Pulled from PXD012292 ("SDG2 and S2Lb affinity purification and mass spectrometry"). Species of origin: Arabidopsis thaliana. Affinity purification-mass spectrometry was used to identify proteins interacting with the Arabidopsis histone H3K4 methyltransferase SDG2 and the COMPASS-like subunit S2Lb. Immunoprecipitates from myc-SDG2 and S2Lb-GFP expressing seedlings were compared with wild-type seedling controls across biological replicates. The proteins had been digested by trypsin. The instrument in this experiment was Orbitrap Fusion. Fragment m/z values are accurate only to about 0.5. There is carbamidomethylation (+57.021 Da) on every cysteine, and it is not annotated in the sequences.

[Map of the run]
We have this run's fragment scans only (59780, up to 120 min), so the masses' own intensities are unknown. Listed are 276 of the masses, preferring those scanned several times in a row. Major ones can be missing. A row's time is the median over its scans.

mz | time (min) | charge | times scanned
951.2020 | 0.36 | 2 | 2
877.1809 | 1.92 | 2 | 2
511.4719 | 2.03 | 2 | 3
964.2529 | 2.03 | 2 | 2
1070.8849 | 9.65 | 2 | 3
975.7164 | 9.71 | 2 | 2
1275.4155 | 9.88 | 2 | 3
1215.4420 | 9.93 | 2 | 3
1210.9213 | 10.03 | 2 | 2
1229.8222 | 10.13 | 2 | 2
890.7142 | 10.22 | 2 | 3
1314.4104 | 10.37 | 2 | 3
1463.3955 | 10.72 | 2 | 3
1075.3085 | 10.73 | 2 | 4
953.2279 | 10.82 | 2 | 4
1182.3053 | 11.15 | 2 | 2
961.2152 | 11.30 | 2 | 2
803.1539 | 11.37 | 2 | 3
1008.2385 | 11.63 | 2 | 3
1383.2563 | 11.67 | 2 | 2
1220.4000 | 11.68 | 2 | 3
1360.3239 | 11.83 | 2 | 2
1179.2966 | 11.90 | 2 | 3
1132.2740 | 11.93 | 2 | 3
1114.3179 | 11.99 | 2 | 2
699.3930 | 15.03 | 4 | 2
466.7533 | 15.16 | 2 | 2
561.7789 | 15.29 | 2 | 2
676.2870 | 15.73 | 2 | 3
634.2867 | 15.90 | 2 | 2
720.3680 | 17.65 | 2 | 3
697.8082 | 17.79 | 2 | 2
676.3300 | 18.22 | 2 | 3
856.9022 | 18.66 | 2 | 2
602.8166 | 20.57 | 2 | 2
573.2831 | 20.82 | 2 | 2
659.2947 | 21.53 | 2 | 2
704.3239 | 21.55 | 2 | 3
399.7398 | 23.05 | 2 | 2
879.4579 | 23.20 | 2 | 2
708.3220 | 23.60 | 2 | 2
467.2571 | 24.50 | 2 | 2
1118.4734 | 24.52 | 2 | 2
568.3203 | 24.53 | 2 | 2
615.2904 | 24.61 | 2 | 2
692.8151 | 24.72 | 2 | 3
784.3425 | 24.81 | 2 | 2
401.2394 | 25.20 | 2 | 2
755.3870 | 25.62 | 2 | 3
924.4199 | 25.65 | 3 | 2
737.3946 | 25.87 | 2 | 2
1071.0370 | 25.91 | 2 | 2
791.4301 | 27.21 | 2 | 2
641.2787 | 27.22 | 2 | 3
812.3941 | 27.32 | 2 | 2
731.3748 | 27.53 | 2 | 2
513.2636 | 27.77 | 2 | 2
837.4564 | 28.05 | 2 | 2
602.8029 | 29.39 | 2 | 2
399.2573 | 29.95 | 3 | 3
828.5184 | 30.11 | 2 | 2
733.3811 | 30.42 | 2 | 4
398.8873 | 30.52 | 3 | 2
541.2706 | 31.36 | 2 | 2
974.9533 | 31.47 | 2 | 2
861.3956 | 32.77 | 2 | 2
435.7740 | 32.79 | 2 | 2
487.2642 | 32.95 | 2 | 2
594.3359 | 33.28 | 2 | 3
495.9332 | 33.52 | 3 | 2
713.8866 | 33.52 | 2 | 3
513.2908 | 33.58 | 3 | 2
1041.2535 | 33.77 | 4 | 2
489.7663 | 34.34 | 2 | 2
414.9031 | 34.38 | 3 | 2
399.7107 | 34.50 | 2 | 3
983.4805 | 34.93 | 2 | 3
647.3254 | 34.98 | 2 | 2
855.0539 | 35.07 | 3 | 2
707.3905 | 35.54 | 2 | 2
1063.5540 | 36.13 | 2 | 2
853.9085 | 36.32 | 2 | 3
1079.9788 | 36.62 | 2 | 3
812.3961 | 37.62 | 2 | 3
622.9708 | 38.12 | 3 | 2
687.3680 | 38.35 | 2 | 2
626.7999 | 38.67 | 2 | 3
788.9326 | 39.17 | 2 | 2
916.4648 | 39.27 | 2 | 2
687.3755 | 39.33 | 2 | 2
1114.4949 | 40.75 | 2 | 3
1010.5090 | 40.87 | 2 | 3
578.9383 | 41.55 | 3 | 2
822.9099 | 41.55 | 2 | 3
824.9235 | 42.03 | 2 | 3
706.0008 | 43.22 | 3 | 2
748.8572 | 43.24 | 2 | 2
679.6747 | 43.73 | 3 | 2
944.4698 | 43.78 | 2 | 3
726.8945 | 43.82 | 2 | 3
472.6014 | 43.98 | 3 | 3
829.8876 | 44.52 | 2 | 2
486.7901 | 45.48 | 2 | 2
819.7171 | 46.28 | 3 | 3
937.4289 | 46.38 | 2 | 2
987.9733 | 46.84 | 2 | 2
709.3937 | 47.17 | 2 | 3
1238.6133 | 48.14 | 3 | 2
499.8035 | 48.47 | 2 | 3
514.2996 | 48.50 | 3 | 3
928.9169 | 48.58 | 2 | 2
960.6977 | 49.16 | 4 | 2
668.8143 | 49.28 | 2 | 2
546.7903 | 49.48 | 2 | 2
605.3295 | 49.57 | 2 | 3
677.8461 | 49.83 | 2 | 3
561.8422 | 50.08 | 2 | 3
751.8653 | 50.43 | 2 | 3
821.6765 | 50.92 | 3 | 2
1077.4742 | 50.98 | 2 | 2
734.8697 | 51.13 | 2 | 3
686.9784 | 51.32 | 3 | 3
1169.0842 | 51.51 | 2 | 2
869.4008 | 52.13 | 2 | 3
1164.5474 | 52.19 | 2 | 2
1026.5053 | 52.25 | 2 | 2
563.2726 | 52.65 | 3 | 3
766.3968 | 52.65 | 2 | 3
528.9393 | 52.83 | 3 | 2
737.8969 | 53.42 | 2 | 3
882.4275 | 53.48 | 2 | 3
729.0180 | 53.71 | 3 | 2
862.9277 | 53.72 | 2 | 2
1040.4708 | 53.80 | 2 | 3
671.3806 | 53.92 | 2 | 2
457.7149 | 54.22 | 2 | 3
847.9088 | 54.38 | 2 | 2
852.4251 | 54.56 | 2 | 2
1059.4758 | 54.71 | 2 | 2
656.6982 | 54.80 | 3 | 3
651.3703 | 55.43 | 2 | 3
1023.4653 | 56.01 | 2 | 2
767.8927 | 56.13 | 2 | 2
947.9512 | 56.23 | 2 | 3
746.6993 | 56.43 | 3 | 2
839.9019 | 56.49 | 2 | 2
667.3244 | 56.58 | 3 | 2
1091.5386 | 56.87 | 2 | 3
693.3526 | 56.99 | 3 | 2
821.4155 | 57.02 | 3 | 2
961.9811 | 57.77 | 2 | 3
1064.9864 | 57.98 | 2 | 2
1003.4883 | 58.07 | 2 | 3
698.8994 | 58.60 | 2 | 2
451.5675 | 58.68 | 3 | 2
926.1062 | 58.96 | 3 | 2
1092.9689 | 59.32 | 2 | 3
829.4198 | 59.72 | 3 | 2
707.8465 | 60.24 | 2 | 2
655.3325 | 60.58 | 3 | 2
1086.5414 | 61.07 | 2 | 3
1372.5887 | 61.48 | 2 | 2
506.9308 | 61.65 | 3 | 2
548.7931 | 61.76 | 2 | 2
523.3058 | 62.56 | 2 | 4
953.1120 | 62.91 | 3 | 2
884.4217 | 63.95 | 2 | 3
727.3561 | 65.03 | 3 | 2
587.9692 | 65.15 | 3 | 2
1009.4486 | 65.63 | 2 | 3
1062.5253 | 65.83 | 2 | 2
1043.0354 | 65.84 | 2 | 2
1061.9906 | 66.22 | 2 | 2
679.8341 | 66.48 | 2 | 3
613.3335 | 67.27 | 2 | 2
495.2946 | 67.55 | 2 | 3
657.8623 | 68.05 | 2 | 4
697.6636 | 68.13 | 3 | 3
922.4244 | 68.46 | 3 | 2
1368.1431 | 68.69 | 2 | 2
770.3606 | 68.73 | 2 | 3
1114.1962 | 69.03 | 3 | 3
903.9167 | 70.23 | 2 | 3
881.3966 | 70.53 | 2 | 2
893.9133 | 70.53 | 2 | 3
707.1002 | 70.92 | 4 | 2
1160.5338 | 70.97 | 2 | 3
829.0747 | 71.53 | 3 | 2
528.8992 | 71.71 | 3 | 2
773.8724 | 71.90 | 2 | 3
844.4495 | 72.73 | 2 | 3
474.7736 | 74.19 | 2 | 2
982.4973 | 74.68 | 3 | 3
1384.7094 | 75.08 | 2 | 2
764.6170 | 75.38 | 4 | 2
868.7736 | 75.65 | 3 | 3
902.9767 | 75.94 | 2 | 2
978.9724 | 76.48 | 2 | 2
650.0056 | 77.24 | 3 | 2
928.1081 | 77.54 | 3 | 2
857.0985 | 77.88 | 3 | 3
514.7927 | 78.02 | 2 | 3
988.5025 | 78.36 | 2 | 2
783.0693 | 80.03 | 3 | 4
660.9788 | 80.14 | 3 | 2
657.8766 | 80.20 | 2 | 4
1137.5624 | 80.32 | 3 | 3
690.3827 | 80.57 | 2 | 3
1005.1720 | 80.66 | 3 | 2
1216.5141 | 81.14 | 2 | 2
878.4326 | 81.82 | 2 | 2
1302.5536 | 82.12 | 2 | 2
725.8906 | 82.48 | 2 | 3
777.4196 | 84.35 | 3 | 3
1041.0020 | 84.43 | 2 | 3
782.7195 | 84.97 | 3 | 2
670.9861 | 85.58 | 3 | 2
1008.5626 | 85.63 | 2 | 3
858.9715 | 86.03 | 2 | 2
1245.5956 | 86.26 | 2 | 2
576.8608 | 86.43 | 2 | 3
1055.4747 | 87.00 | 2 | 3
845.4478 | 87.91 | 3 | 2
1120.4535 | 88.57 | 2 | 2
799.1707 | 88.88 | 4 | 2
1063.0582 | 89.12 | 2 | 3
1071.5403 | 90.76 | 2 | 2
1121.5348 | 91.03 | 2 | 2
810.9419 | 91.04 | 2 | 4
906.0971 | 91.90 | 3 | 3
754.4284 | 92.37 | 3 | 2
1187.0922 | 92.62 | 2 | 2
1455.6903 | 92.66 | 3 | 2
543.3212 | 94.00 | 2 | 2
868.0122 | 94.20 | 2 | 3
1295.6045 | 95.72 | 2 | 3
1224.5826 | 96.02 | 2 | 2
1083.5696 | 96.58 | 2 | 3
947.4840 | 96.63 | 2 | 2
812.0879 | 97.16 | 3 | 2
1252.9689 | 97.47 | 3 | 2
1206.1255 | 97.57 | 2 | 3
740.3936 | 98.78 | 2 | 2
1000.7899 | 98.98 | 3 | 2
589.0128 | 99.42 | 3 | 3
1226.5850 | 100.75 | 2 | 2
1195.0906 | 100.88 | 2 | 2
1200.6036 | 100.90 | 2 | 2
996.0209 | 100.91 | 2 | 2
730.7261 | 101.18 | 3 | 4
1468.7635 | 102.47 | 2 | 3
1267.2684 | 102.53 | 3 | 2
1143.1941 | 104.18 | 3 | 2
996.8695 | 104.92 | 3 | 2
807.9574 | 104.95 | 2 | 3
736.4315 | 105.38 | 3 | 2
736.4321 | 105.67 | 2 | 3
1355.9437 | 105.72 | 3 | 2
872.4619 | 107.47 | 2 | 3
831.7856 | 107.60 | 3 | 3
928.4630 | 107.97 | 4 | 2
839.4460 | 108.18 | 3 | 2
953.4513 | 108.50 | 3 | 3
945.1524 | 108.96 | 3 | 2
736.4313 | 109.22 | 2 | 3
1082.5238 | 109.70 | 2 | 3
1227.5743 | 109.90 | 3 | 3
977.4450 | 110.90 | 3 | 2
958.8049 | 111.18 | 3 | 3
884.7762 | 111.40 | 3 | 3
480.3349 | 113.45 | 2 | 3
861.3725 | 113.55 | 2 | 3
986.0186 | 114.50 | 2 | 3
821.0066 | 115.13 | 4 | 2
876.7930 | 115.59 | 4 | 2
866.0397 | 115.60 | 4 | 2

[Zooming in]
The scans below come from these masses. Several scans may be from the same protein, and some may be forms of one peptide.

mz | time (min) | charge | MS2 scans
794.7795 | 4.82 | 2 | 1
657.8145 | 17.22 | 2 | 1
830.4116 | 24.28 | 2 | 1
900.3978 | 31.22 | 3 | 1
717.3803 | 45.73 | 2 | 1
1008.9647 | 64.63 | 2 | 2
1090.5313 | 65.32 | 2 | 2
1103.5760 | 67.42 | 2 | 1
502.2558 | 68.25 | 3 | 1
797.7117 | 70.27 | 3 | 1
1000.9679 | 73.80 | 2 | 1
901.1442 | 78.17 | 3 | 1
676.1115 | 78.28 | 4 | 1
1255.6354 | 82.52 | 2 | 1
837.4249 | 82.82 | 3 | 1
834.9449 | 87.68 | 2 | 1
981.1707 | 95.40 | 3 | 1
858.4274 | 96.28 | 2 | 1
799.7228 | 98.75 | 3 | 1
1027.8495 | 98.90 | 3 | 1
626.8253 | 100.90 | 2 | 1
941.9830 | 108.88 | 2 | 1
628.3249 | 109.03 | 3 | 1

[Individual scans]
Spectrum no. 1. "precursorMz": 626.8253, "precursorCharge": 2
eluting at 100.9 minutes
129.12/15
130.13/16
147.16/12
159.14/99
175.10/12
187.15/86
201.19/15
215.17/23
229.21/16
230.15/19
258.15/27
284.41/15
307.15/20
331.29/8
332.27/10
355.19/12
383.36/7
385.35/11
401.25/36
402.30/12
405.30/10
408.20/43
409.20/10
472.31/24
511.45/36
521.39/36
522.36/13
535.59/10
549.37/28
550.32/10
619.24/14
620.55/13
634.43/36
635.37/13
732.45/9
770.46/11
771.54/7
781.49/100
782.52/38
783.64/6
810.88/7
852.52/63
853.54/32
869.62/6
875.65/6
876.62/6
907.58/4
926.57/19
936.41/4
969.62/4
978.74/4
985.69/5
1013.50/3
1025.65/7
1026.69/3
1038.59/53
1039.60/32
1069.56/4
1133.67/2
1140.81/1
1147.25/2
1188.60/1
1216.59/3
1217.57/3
Fragment matches: {"y1-H2O": 129.12, "y1-NH3": 130.13, "y1": 147.16, "imm. W": 159.14, "a2": 187.15, "b2": 215.17, "y2": 307.15, "b3-H2O": 383.36, "b3": 401.25, "b3 iso1": 402.30, "y3": 408.20, "y3 iso1": 409.20, "b4": 472.31, "y4": 521.39, "y4 iso1": 522.36, "b5": 619.24, "y5": 634.43, "y5 iso1": 635.37, "b6": 732.45, "y6": 781.49, "y6 iso1": 782.52, "y7": 852.52, "y7 iso1": 853.54, "y8": 1038.59, "y8 iso1": 1039.60}
Assignment: DVWAFLLTCK (0.99)
Source protein: FAD synthase (C24_LOCUS21036, A0A5S9Y1A7)

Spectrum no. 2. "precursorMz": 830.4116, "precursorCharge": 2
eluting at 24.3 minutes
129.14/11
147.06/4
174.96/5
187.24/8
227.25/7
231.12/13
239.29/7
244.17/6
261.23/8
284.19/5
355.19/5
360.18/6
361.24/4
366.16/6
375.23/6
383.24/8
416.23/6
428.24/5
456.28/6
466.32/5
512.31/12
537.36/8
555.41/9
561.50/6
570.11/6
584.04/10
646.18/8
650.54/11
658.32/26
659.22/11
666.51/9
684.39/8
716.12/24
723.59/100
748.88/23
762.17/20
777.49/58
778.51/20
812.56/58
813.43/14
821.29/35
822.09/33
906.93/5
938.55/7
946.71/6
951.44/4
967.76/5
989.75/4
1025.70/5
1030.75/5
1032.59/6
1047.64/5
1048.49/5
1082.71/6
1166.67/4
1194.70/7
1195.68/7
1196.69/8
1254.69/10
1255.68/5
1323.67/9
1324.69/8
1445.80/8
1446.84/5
Fragment matches: {"y1-H2O": 129.14, "y1": 147.06, "a2": 187.24, "y2-NH3": 244.17, "y2": 261.23, "a3": 284.19, "y5": 646.18, "y12++": 723.59, "precursor-H2O++": 821.29, "y8": 1047.64, "y12": 1445.80, "y12 iso1": 1446.84}
Assignment: LTPETATHYHFTNK (0.90)
Source protein: transaldolase (At1g12230, F4IC59)

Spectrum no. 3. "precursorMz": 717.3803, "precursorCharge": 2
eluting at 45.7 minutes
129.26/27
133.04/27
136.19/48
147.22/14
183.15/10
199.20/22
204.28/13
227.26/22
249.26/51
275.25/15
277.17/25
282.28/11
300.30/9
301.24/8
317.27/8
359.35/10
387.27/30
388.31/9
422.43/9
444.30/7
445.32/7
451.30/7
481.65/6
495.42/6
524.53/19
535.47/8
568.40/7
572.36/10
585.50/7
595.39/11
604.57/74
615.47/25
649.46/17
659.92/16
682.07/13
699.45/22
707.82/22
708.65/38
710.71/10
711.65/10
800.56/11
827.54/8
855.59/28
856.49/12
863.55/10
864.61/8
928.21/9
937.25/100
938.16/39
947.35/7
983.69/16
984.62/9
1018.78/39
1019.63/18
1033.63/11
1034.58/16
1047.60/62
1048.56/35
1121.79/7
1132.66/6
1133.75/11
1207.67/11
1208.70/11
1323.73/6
Fragment matches: {"y1-H2O": 129.26, "y1": 147.22, "a2": 199.20, "y2": 204.28, "b2": 227.26, "y3-NH3": 300.30, "y3": 317.27, "a3": 359.35, "b3": 387.27, "b3 iso1": 388.31, "y11++": 524.53, "y12-H2O++": 595.39, "y12++": 604.57, "a7": 699.45, "precursor-H2O++": 708.65, "y9": 863.55, "y11": 1047.60, "y11 iso1": 1048.56, "y12": 1207.67}
Assignment: ILCPSGVM[+15.9949]GSVIGK (0.99)
Source protein: RNA-binding KH domain-containing protein (MCL19.25, A0A1P8BC43)

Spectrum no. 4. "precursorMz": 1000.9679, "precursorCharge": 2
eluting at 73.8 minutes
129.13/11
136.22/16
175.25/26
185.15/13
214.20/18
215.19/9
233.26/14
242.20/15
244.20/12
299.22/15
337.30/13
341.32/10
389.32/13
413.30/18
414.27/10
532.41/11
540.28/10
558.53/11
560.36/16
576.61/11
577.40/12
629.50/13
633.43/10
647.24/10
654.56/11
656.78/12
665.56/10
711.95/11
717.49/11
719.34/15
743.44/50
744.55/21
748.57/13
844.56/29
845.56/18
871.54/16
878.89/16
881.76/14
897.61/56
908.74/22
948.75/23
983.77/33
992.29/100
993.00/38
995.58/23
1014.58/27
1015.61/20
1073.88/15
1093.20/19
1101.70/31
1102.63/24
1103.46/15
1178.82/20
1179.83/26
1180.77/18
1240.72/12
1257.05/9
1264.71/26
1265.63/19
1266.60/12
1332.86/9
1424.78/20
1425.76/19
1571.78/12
Fragment matches: {"imm. Y": 136.22, "y1": 175.25, "a2": 214.20, "b2": 242.20, "b3": 299.22, "y3": 389.32, "b4-NH3": 413.30, "b5-NH3": 560.36, "b5": 577.40, "y5-NH3": 629.50, "b6-H2O": 719.34, "y6": 743.44, "y6 iso1": 744.55, "y7": 844.56, "y7 iso1": 845.56, "precursor-H2O++": 992.29, "y9": 1014.58, "y9 iso1": 1015.61, "y10": 1101.70, "y10 iso1": 1102.63, "b11-H2O": 1240.72, "y11": 1264.71, "y11 iso1": 1265.63, "y12": 1424.78, "y12 iso1": 1425.76, "y13": 1571.78}
Assignment: QIGMFCYSGLTPEQVDR (0.99)
Source protein: Aspartate aminotransferase, mitochondrial (ASP1, P46643)

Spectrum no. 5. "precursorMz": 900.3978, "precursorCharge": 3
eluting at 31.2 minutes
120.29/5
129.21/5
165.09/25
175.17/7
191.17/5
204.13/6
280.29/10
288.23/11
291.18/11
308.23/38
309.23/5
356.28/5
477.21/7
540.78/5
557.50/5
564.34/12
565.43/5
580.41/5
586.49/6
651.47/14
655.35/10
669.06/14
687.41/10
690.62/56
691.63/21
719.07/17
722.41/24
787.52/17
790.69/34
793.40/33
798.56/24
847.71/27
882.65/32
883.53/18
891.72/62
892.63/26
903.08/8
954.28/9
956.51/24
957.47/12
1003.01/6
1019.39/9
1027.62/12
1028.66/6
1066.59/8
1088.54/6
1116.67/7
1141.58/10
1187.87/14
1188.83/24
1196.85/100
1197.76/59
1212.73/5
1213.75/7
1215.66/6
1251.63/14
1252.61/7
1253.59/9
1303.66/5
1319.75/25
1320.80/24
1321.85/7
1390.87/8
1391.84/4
Fragment matches: {"y1": 175.17, "b2-NH3": 291.18, "b2": 308.23, "y4": 477.21, "y5": 564.34, "y5 iso1": 565.43, "y6": 651.47, "y14-H2O++": 690.62, "y7": 722.41, "y8": 793.40, "b17++": 954.28, "y9": 956.51, "y9 iso1": 957.47, "y20++": 1019.39, "y10": 1027.62, "y10 iso1": 1028.66, "y11": 1141.58, "y23++": 1196.85, "y12": 1212.73, "b10": 1215.66}
Assignment: FCPEESSHLQSGQANAYAASSSTNR (0.99)
Source protein: Probable serine/threonine-protein kinase WNK4 (WNK4, Q9LVL5)

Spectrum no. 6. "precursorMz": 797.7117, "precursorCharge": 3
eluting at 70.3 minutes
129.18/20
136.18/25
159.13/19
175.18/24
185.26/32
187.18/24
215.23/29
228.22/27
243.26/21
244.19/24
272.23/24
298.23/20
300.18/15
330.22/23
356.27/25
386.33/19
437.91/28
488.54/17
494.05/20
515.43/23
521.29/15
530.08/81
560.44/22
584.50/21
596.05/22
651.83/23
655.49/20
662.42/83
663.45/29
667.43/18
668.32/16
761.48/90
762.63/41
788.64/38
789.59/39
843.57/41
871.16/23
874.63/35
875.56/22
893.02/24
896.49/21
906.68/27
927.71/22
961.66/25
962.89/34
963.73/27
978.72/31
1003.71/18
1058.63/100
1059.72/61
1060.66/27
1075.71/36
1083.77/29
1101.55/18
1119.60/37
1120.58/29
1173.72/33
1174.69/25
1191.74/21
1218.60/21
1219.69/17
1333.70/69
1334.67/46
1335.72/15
Fragment matches: {"y1": 175.18, "y2": 272.23, "y3": 386.33, "y7++": 437.91, "y4": 515.43, "y9++": 530.08, "b10++": 560.44, "y5 or b6": 662.42, "b12++": 667.43, "y6": 761.48, "y6 iso1": 762.63, "y7": 874.63, "y7 iso1": 875.56, "y8": 961.66, "b18++": 1003.71, "y9": 1058.63, "y9 iso1": 1059.72, "b10-H2O": 1101.55, "b10": 1119.60, "b10 iso1": 1120.58, "y10": 1173.72, "y10 iso1": 1174.69, "b11": 1218.60, "b11 iso1": 1219.69, "b12": 1333.70, "b12 iso1": 1334.67}
Assignment: EFGDRGENVDVDPSLVFENPR (0.99)
Source protein: Leucine-rich repeat extensin-like protein 5 (LRX5, Q9SN46)

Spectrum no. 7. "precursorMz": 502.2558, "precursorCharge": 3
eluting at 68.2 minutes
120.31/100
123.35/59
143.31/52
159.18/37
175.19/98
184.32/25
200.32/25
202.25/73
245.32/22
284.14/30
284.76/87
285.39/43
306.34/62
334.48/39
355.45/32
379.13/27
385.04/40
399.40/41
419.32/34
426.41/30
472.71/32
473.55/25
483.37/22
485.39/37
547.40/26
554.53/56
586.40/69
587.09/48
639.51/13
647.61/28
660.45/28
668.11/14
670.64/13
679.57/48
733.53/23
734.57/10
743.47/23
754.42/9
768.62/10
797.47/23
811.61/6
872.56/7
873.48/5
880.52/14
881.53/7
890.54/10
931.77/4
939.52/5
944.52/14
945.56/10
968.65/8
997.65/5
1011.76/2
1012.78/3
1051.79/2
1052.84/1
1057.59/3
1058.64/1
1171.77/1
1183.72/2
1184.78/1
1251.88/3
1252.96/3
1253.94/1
Fragment matches: {"imm. F": 120.31, "imm. W": 159.18, "y1": 175.19, "a2": 306.34, "b2": 334.48, "y6++": 399.40, "y3": 419.32, "y7++": 472.71, "y4": 547.40, "y9++": 586.40, "y5": 660.45, "y10++": 679.57, "y6": 797.47, "y7": 944.52, "y7 iso1": 945.56, "y8": 1057.59, "y8 iso1": 1058.64, "y9": 1171.77, "b9": 1183.72, "b9 iso1": 1184.78}
Assignment: FWNLFHLQPM[+15.9949]R (0.75); alternatively FWNIFHLQPM[+15.9949]R (0.25)
These differ only by I and L, which have the same mass.
Source protein: Phototropin-2 (PHOT2, P93025) (or a close relative)

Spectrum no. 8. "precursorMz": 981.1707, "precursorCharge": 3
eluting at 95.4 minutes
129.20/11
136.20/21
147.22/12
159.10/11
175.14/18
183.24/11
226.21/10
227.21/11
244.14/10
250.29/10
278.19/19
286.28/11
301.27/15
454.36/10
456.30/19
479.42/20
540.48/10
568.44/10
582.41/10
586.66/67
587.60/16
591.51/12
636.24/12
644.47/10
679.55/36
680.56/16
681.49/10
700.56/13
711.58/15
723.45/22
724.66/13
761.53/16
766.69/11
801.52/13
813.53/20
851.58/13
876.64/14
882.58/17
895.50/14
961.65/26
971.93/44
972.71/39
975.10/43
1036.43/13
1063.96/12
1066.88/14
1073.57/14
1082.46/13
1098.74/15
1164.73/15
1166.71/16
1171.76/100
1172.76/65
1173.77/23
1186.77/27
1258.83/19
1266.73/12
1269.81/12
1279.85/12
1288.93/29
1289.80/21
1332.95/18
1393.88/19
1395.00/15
Fragment matches: {"y1-H2O": 129.20, "imm. Y": 136.20, "y1": 147.22, "b2-H2O": 226.21, "b2-NH3": 227.21, "b2": 244.14, "b5++": 286.28, "b4": 456.30, "y11++": 586.66, "y12++": 636.24, "y13++": 679.55, "y8": 801.52, "b7": 813.53, "b15-H2O++": 876.64, "y9": 961.65, "precursor-H2O+++": 975.10, "y11": 1171.76, "y11 iso1": 1172.76}
Assignment: KDIVDIEYSELDYSVPLCSAQAALLK selected as M+1 (0.90)
Source protein: RNA-binding KH domain-containing protein (MCL19.25, A0A1P8BC43)

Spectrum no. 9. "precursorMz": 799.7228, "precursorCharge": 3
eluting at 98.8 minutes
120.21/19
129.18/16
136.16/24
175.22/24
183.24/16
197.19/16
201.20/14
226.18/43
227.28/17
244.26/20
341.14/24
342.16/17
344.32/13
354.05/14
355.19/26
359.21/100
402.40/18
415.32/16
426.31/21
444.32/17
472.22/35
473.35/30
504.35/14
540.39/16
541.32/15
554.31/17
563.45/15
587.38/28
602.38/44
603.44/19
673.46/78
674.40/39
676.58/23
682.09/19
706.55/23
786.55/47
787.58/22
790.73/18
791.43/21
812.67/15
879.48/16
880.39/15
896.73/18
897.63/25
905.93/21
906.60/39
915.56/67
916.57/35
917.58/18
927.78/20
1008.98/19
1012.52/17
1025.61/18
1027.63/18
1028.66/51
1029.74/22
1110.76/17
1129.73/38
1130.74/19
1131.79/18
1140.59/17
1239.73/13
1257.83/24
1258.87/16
Fragment matches: {"a1": 129.18, "y1": 175.22, "b2-H2O": 226.18, "b2": 244.26, "b3-H2O": 341.14, "b3": 359.21, "y3": 402.40, "a4": 444.32, "b4": 472.22, "y4": 473.35, "b5": 587.38, "y5": 602.38, "y5 iso1": 603.44, "y6": 673.46, "y6 iso1": 674.40, "b12-H2O++": 676.58, "y7": 786.55, "y7 iso1": 787.58, "y16++": 905.93, "y8": 915.56, "y8 iso1": 916.57, "b9": 1012.52, "y9": 1028.66, "y9 iso1": 1029.74, "y10": 1129.73, "y10 iso1": 1130.74, "b10": 1140.59, "y11-H2O": 1239.73, "y11": 1257.83, "y11 iso1": 1258.87}
Assignment: [+42.0106]-NSDIDPQEAQQTLEIAEANLR (0.85)
Source protein: ATP synthase epsilon chain, chloroplastic (atpE, P09468)

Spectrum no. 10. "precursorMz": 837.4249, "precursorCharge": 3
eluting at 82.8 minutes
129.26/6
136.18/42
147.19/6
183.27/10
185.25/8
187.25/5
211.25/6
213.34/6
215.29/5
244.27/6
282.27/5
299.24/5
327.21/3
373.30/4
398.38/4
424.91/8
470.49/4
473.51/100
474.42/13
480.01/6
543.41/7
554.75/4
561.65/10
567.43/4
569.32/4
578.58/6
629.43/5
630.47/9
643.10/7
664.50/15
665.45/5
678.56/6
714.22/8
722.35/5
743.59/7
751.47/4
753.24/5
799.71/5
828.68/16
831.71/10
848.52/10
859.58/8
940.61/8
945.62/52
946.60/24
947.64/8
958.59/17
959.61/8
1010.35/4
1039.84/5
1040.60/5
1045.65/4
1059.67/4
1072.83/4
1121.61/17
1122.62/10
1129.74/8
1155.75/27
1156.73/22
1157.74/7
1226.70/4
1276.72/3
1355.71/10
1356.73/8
Fragment matches: {"imm. Y": 136.18, "y1": 147.19, "y3++": 187.25, "b3": 244.27, "y3": 373.30, "y8++": 424.91, "y4": 470.49, "y9++": 473.51, "b11++": 561.65, "y5": 567.43, "y11++": 578.58, "b12++": 643.10, "y6": 664.50, "y6 iso1": 665.45, "b13++": 678.56, "y7": 751.47, "precursor-H2O+++": 831.71, "y8": 848.52, "b9": 859.58, "y9": 945.62, "y9 iso1": 946.60, "b10": 958.59, "b10 iso1": 959.61, "b11": 1121.61, "b11 iso1": 1122.62, "y11": 1155.75, "y11 iso1": 1156.73, "y12": 1226.70, "b13": 1355.71, "b13 iso1": 1356.73}
Assignment: VGSCIDGIGVYYAPLPPSPPPPEK (0.99)
Source protein: Jacalin-related lectin 11 (JAL11, Q5XF82)

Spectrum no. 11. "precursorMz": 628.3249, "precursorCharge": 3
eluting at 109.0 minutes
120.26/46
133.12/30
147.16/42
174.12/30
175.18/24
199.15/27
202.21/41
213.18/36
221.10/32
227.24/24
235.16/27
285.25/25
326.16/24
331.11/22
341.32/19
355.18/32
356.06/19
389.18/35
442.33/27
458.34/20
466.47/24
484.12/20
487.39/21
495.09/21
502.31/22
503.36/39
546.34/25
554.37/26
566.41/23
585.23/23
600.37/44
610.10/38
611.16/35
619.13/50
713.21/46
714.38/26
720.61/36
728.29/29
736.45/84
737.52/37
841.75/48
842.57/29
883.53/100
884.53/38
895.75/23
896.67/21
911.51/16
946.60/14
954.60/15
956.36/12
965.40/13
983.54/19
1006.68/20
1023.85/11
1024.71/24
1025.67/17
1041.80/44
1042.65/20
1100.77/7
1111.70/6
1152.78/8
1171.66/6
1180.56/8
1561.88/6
Fragment matches: {"imm. F": 120.26, "y1": 147.16, "a2": 174.12, "b2": 202.21, "y3": 389.18, "y7++": 442.33, "y4": 502.31, "b6": 600.37, "b7": 713.21, "b7 iso1": 714.38, "y6": 736.45, "y6 iso1": 737.52, "y15++": 841.75, "y7": 883.53, "y7 iso1": 884.53, "b9-H2O": 911.51, "y8": 954.60, "b10-NH3": 983.54, "y9": 1041.80, "y9 iso1": 1042.65}
Assignment: NSPPFGLESAFSFILEK (0.99)
Source protein: Jacalin-related lectin 11 (JAL11, Q5XF82)

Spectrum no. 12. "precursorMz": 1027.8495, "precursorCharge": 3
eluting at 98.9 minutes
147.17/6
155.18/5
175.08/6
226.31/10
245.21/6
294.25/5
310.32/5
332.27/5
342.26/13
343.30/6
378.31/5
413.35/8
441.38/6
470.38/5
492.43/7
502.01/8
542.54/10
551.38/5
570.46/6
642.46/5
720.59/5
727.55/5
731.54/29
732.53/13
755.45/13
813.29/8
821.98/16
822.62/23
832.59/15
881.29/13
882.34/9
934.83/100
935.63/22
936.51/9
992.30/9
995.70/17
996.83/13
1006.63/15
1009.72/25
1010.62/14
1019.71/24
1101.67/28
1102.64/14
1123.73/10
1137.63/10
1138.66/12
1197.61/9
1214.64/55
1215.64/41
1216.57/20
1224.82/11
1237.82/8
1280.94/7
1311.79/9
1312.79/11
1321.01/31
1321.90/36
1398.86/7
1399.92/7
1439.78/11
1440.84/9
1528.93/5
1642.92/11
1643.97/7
Fragment matches: {"y1": 147.17, "y2": 294.25, "b7++": 378.31, "b9++": 502.01, "b10++": 551.38, "b6": 642.46, "b14++": 720.59, "y7": 731.54, "y7 iso1": 732.53, "b7": 755.45, "y15++": 821.98, "y8": 832.59, "y18++": 934.83, "y9": 995.70, "y9 iso1": 996.83, "b10": 1101.67, "b10 iso1": 1102.64, "y10": 1123.73, "b11-NH3": 1197.61, "b11": 1214.64, "b11 iso1": 1215.64, "y11 or b23++": 1224.82, "y12": 1311.79, "y13": 1398.86, "y26-H2O++": 1399.92, "b14": 1439.78, "b14 iso1": 1440.84, "y14-NH3": 1528.93, "y15": 1642.92, "y15 iso1": 1643.97}
Assignment: GHADNFICSVIPGAPFSSTQYTPGGLLFK (0.90)
Source protein: Endoglucanase 17 (At4g02290, O81416)

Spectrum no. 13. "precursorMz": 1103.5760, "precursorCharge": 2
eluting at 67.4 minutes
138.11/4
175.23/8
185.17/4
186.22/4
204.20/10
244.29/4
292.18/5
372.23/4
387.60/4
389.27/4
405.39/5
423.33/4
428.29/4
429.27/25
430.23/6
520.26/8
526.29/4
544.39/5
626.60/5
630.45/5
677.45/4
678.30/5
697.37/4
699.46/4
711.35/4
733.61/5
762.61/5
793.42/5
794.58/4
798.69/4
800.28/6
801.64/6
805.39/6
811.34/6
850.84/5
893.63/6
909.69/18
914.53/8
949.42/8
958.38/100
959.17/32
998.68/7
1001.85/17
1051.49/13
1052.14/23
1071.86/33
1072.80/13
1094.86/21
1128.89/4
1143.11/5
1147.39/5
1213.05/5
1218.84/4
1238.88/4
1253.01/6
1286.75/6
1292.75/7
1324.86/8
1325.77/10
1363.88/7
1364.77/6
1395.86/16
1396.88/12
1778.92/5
Fragment matches: {"b3": 292.18, "b4": 389.27, "y4": 429.27, "y4 iso1": 430.23, "y5-H2O": 526.29, "y5": 544.39, "b7-H2O": 678.30, "b8-H2O": 793.42, "y7": 801.64, "b8": 811.34, "y17++": 909.69, "y8": 914.53, "y18++": 958.38, "y19++": 1001.85, "precursor-H2O++": 1094.86, "b13": 1292.75, "y12": 1324.86, "y13": 1395.86, "y13 iso1": 1396.88}
Assignment: GM[+15.9949]SPPPLDAPLSIIEKDPNAK (0.90)
Source protein: Phototropin-2 (PHOT2, P93025)

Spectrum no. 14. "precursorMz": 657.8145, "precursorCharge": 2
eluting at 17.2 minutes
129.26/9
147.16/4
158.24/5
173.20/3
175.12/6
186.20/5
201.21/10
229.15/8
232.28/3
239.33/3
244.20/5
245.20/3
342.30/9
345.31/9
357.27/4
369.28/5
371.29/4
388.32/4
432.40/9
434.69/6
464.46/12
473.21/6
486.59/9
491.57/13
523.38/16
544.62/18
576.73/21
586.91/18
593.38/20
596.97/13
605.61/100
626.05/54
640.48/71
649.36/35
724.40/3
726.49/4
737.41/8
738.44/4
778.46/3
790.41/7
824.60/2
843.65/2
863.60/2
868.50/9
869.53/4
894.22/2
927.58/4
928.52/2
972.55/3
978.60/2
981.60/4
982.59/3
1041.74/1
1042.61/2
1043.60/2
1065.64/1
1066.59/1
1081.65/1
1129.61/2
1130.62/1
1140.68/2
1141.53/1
Fragment matches: {"y1": 175.12, "b2": 186.20, "y3": 345.31, "b4-NH3": 371.29, "b4": 388.32, "y8++": 464.46, "b7": 724.40, "y7": 790.41, "y8": 927.58, "y8 iso1": 928.52, "y9": 1042.61, "y10": 1129.61, "y10 iso1": 1130.62}
Assignment: NASDHQAVM[+15.9949]GLR (0.90)
Source protein: Eukaryotic translation initiation factor NCBP (NCBP, Q9FK59)

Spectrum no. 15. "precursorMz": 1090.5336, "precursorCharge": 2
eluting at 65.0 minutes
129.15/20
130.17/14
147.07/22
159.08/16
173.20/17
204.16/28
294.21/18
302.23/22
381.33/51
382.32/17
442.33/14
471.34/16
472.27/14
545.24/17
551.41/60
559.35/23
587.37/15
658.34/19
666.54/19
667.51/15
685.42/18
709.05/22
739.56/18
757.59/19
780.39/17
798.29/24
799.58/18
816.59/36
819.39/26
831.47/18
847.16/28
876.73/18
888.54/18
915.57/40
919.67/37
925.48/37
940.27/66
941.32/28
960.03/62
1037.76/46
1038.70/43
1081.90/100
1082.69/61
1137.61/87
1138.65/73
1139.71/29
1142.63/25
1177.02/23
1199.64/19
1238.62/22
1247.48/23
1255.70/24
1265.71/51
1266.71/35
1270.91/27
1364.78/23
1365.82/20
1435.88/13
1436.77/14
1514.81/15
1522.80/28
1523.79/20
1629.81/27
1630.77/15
Fragment matches: {"y1-H2O": 129.15, "y1": 147.07, "imm. W": 159.08, "b2": 173.20, "y2": 294.21, "b3": 302.23, "y3": 381.33, "y3 iso1": 382.32, "b5": 545.24, "y5": 551.41, "b6": 658.34, "y6": 666.54, "b8": 816.59, "y17++": 847.16, "b9": 915.57, "y9": 925.48, "y18++": 940.27, "precursor-H2O++": 1081.90, "y11": 1137.61, "y11 iso1": 1138.65, "b12-NH3": 1238.62, "b12": 1255.70, "y12": 1265.71, "y12 iso1": 1266.71, "y13": 1364.78, "y13 iso1": 1365.82, "y14": 1435.88, "y14 iso1": 1436.77, "b15": 1514.81, "y15": 1522.80, "y15 iso1": 1523.79, "b16": 1629.81, "b16 iso1": 1630.77}
Assignment: TAEWGLSAVKPDSGDDGISFK (0.99)
Source protein: Phototropin-2 (PHOT2, P93025)

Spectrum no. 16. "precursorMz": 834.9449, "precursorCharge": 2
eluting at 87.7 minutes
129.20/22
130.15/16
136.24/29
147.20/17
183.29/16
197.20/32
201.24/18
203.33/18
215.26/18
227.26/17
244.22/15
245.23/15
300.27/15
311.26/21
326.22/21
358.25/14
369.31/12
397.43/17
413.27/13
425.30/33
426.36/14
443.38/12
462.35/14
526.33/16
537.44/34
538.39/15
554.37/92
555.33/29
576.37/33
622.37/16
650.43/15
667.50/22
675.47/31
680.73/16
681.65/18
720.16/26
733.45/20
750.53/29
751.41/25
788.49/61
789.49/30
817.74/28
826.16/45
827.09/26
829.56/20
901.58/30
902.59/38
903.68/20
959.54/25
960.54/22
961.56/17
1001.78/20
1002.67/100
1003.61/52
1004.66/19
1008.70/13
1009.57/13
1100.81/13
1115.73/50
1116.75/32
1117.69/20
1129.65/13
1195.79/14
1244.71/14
Fragment matches: {"y1-H2O": 129.20, "y1": 147.20, "b2": 197.20, "b3": 311.26, "b4": 425.30, "y4": 462.35, "a5": 526.33, "b5": 554.37, "b5 iso1": 555.33, "y5": 576.37, "b6-NH3": 650.43, "b6": 667.50, "y6": 675.47, "b7-H2O": 750.53, "y7": 788.49, "y7 iso1": 789.49, "precursor-H2O++": 826.16, "y8": 901.58, "y9": 1002.67, "y9 iso1": 1003.61, "y10": 1115.73, "y10 iso1": 1116.75, "y11": 1244.71}
Assignment: [+26.0157]-IGNNEITILVNDAEK (0.85)
Source protein: ATP synthase epsilon chain, chloroplastic (atpE, P09468)

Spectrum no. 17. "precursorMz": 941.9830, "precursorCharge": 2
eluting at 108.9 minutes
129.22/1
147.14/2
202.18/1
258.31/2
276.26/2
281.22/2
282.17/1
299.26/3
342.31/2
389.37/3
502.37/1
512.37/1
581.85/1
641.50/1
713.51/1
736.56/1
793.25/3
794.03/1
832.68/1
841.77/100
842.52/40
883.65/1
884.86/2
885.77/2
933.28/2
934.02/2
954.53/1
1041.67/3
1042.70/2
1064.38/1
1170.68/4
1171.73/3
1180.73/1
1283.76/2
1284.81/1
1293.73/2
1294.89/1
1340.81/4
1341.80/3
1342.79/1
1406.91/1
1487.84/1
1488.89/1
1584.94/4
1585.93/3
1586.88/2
The same neutral mass as scan 11, in a different charge state and at about the same time. Shared peaks include that scan's b2, y3, y4, y6, y9 and y15++.
Fragment matches: {"b2": 202.18, "y2": 276.26, "b3-H2O": 281.22, "b3": 299.26, "y3": 389.37, "y4": 502.37, "y6": 736.56, "y14++": 793.25, "y15++": 841.77, "y9": 1041.67, "y9 iso1": 1042.70, "y10": 1170.68, "y10 iso1": 1171.73, "y12": 1340.81, "y12 iso1": 1341.80, "y14": 1584.94, "y14 iso1": 1585.93}
Assignment: NSPPFGLESAFSFILEK (0.99)
Source protein: Jacalin-related lectin 11 (JAL11, Q5XF82)

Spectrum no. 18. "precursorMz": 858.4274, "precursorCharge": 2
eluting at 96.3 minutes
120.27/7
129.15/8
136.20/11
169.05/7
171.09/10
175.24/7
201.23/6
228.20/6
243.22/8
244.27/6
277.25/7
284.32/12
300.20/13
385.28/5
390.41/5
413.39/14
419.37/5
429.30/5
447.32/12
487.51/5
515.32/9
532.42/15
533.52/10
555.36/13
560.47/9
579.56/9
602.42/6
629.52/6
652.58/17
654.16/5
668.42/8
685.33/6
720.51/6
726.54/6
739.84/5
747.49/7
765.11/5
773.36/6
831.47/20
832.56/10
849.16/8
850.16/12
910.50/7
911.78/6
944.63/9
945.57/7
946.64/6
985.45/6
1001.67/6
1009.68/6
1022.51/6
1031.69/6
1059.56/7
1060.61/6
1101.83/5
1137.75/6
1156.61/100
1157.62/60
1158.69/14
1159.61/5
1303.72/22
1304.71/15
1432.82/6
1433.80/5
Fragment matches: {"imm. F": 120.27, "imm. Y": 136.20, "b2": 171.09, "y1": 175.24, "b3": 284.32, "a4": 385.28, "b4": 413.39, "a5": 532.42, "y4": 555.36, "b5": 560.47, "a6": 629.52, "y10++": 652.58, "y5": 668.42, "y6": 831.47, "y6 iso1": 832.56, "y7": 944.63, "y7 iso1": 945.57, "y8": 1059.56, "y8 iso1": 1060.61, "y9": 1156.61, "y9 iso1": 1157.62, "y10": 1303.72, "y10 iso1": 1304.71, "y11": 1432.82, "y11 iso1": 1433.80}
Assignment: LGLEFPDIYLGCYR (0.99)
Source protein: FAD synthase (C24_LOCUS21036, A0A5S9Y1A7)

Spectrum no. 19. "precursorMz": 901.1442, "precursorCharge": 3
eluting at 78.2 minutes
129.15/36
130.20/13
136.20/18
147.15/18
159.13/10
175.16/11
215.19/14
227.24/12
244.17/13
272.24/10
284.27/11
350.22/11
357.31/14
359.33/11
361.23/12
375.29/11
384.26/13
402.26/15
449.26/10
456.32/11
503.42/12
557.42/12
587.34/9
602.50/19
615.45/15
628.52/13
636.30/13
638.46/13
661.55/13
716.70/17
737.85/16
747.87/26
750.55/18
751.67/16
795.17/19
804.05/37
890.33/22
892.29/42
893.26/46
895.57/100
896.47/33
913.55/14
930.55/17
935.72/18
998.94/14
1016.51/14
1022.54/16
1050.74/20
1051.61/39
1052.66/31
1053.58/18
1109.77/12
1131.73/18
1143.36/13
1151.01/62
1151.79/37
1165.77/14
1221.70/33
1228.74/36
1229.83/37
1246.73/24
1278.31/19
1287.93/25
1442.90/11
Fragment matches: {"y1-H2O": 129.15, "y1": 147.15, "imm. W": 159.13, "b2-NH3": 227.24, "b2": 244.17, "b3-NH3": 284.27, "y3": 361.23, "b4-H2O": 384.26, "b4": 402.26, "y8": 890.33, "precursor-H2O+++": 895.57, "y17++": 935.72, "y10": 1131.73, "y20++": 1151.01, "b22++": 1221.70, "y11": 1228.74, "y22++": 1229.83, "b23++ or y23-H2O++": 1278.31}
Assignment: KDGTPFWNLLTVTPIKDDQGNTIK (0.90)
Source protein: Phototropin-2 (PHOT2, P93025)

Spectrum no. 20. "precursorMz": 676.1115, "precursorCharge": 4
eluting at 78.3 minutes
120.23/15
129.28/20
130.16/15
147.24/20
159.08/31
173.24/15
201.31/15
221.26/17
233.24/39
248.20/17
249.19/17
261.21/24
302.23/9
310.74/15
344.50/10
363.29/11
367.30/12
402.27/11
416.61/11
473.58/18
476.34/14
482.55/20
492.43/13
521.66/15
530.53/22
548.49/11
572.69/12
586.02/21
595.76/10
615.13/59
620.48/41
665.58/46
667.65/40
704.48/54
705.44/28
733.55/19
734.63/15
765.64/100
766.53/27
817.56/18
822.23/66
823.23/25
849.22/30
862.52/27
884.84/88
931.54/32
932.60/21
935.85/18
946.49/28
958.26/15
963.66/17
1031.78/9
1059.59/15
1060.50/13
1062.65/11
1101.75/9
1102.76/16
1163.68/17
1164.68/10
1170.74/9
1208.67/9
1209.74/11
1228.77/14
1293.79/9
The same neutral mass as scan 19, at another charge and at about the same time. The peaks in common include that scan's b4, y1, y11 and y17++.
Fragment matches: {"imm. F": 120.23, "y1": 147.24, "imm. W": 159.08, "b4": 402.27, "b7++": 416.61, "b9++": 530.53, "y15+++": 548.49, "y11++": 615.13, "y12++": 665.58, "y14++": 765.64, "y15++": 822.23, "y17++": 935.85, "b8": 946.49, "b9": 1059.59, "y11": 1228.77}
Assignment: KDGTPFWNLLTVTPIKDDQGNTIK (0.99)
Source protein: Phototropin-2 (PHOT2, P93025)

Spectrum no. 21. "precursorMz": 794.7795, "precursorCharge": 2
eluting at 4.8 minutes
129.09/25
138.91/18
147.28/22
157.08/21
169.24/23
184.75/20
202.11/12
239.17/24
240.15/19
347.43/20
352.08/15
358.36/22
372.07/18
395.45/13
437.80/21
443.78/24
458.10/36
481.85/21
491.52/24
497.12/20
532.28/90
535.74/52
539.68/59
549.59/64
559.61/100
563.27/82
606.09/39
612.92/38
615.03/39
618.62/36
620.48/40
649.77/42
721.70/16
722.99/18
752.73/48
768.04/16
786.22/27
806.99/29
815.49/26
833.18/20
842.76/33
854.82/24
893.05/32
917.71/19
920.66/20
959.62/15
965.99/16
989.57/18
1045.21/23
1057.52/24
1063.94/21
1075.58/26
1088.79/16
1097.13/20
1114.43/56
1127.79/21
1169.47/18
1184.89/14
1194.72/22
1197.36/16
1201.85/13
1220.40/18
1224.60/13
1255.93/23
Fragment matches: none
Assignment: none found

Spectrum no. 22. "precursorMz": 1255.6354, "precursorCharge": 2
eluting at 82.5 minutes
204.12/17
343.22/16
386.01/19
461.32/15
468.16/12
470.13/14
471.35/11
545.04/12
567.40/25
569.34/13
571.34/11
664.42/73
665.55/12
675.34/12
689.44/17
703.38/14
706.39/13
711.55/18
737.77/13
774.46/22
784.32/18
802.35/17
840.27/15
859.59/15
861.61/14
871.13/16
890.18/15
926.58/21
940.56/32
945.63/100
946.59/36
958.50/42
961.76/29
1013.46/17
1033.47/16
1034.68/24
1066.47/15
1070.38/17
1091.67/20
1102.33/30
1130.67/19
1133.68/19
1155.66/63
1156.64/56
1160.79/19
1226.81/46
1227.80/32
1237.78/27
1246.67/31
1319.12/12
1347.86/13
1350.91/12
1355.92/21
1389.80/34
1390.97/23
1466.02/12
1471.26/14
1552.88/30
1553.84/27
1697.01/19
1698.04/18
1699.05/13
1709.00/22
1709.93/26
Same neutral mass as scan 10, at another charge and at about the same time. Shared peaks include scan 10's b9, b10, y5, y6, y9, y11 and y12.
Fragment matches: {"y5": 567.40, "y6": 664.42, "y6 iso1": 665.55, "b7": 689.44, "a8": 774.46, "b8": 802.35, "b9": 859.59, "y9": 945.63, "y9 iso1": 946.59, "b10": 958.50, "y11": 1155.66, "y11 iso1": 1156.64, "y12": 1226.81, "y12 iso1": 1227.80, "precursor-H2O++": 1246.67, "y13": 1389.80, "y13 iso1": 1390.97, "y14": 1552.88, "y14 iso1": 1553.84, "y16": 1709.00, "y16 iso1": 1709.93}
Assignment: VGSCIDGIGVYYAPLPPSPPPPEK (0.99)
Source protein: Jacalin-related lectin 11 (JAL11, Q5XF82)

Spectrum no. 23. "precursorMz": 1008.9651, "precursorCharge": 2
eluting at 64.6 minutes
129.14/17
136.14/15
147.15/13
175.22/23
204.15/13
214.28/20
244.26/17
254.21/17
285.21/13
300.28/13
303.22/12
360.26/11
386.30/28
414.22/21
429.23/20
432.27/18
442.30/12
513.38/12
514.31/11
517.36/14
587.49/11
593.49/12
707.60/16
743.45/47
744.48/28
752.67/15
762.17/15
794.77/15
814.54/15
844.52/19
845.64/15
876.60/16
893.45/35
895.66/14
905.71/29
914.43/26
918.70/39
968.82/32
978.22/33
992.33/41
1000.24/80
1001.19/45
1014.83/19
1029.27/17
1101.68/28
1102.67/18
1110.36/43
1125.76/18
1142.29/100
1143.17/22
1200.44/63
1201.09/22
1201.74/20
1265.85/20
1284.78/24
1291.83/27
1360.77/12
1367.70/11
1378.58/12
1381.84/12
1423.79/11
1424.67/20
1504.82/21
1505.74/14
Relative to scan 4, this peptide measures about 15.99 Da heavier. The peaks in common include that scan's y1, y6, y7, y9, y10 and y12. Moved by the same mass: that scan's b5 to 593.49.
Fragment matches: {"imm. Y": 136.14, "y1": 175.22, "a2": 214.28, "b4-NH3": 429.23, "y4": 517.36, "b5": 593.49, "y6": 743.45, "y6 iso1": 744.48, "y7": 844.52, "precursor-H2O++": 1000.24, "y9": 1014.83, "y10": 1101.68, "y10 iso1": 1102.67, "y12": 1424.67}
Assignment: QIGM[+15.9949]FCYSGLTPEQVDR (0.90)
Source protein: Aspartate aminotransferase, mitochondrial (ASP1, P46643)

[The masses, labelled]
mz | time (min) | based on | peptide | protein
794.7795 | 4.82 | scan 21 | unassigned | -
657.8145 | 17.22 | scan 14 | NASDHQAVM[+15.9949]GLR | NCBP
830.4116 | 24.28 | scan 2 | LTPETATHYHFTNK | transaldolase (F4IC59)
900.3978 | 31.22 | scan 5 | FCPEESSHLQSGQANAYAASSSTNR | WNK4
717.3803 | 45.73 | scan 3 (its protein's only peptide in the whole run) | ILCPSGVM[+15.9949]GSVIGK | MCL19.25 (rests on one peptide)
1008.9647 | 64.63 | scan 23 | QIGM[+15.9949]FCYSGLTPEQVDR | ASP1
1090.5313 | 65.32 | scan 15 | TAEWGLSAVKPDSGDDGISFK | PHOT2
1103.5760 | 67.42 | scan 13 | GM[+15.9949]SPPPLDAPLSIIEKDPNAK | PHOT2
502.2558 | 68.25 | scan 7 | FWNLFHLQPM[+15.9949]R (I or L uncertain) | PHOT2 (or a close relative)
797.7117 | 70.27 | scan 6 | EFGDRGENVDVDPSLVFENPR | LRX5
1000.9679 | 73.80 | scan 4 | QIGMFCYSGLTPEQVDR | ASP1
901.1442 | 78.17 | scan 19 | KDGTPFWNLLTVTPIKDDQGNTIK | PHOT2
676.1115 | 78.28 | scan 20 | KDGTPFWNLLTVTPIKDDQGNTIK | PHOT2
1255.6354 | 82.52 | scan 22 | VGSCIDGIGVYYAPLPPSPPPPEK | JAL11
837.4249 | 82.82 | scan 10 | VGSCIDGIGVYYAPLPPSPPPPEK | JAL11
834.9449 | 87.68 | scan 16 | [+26.0157]-IGNNEITILVNDAEK | atpE
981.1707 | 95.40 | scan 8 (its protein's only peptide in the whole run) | KDIVDIEYSELDYSVPLCSAQAALLK selected as M+1 | MCL19.25 (rests on one peptide)
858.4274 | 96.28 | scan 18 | LGLEFPDIYLGCYR | FAD synthase (A0A5S9Y1A7)
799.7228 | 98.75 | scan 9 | [+42.0106]-NSDIDPQEAQQTLEIAEANLR | atpE
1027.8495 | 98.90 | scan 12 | GHADNFICSVIPGAPFSSTQYTPGGLLFK | At4g02290
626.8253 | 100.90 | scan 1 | DVWAFLLTCK | FAD synthase (A0A5S9Y1A7)
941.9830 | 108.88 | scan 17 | NSPPFGLESAFSFILEK | JAL11
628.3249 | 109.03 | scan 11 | NSPPFGLESAFSFILEK | JAL11

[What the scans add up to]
- Scans 1 and 18: 2 peptides of FAD synthase (C24_LOCUS21036, A0A5S9Y1A7). These scans cover residues 170-179 and 445-458 of its 497 residues.
- Scans 3 and 8: 2 peptides of RNA-binding KH domain-containing protein (MCL19.25, A0A1P8BC43). These scans cover residues 48-61 and 101-126 of its 689 residues.
- Scans 7, 13, 15, 19 and 20: 4 peptides of Phototropin-2 (PHOT2, P93025). These scans cover residues 70-90, 205-228, 466-476 and 874-894 of its 915 residues. 1 of the peptides could also come from a close relative.
- Scans 9 and 16: 2 peptides of ATP synthase epsilon chain, chloroplastic (atpE, P09468). These scans cover residues 69-104 of its 132 residues.
- Scans 10, 11, 17 and 22: 2 peptides of Jacalin-related lectin 11 (JAL11, Q5XF82). These scans cover residues 277-300 and 401-417 of its 444 residues.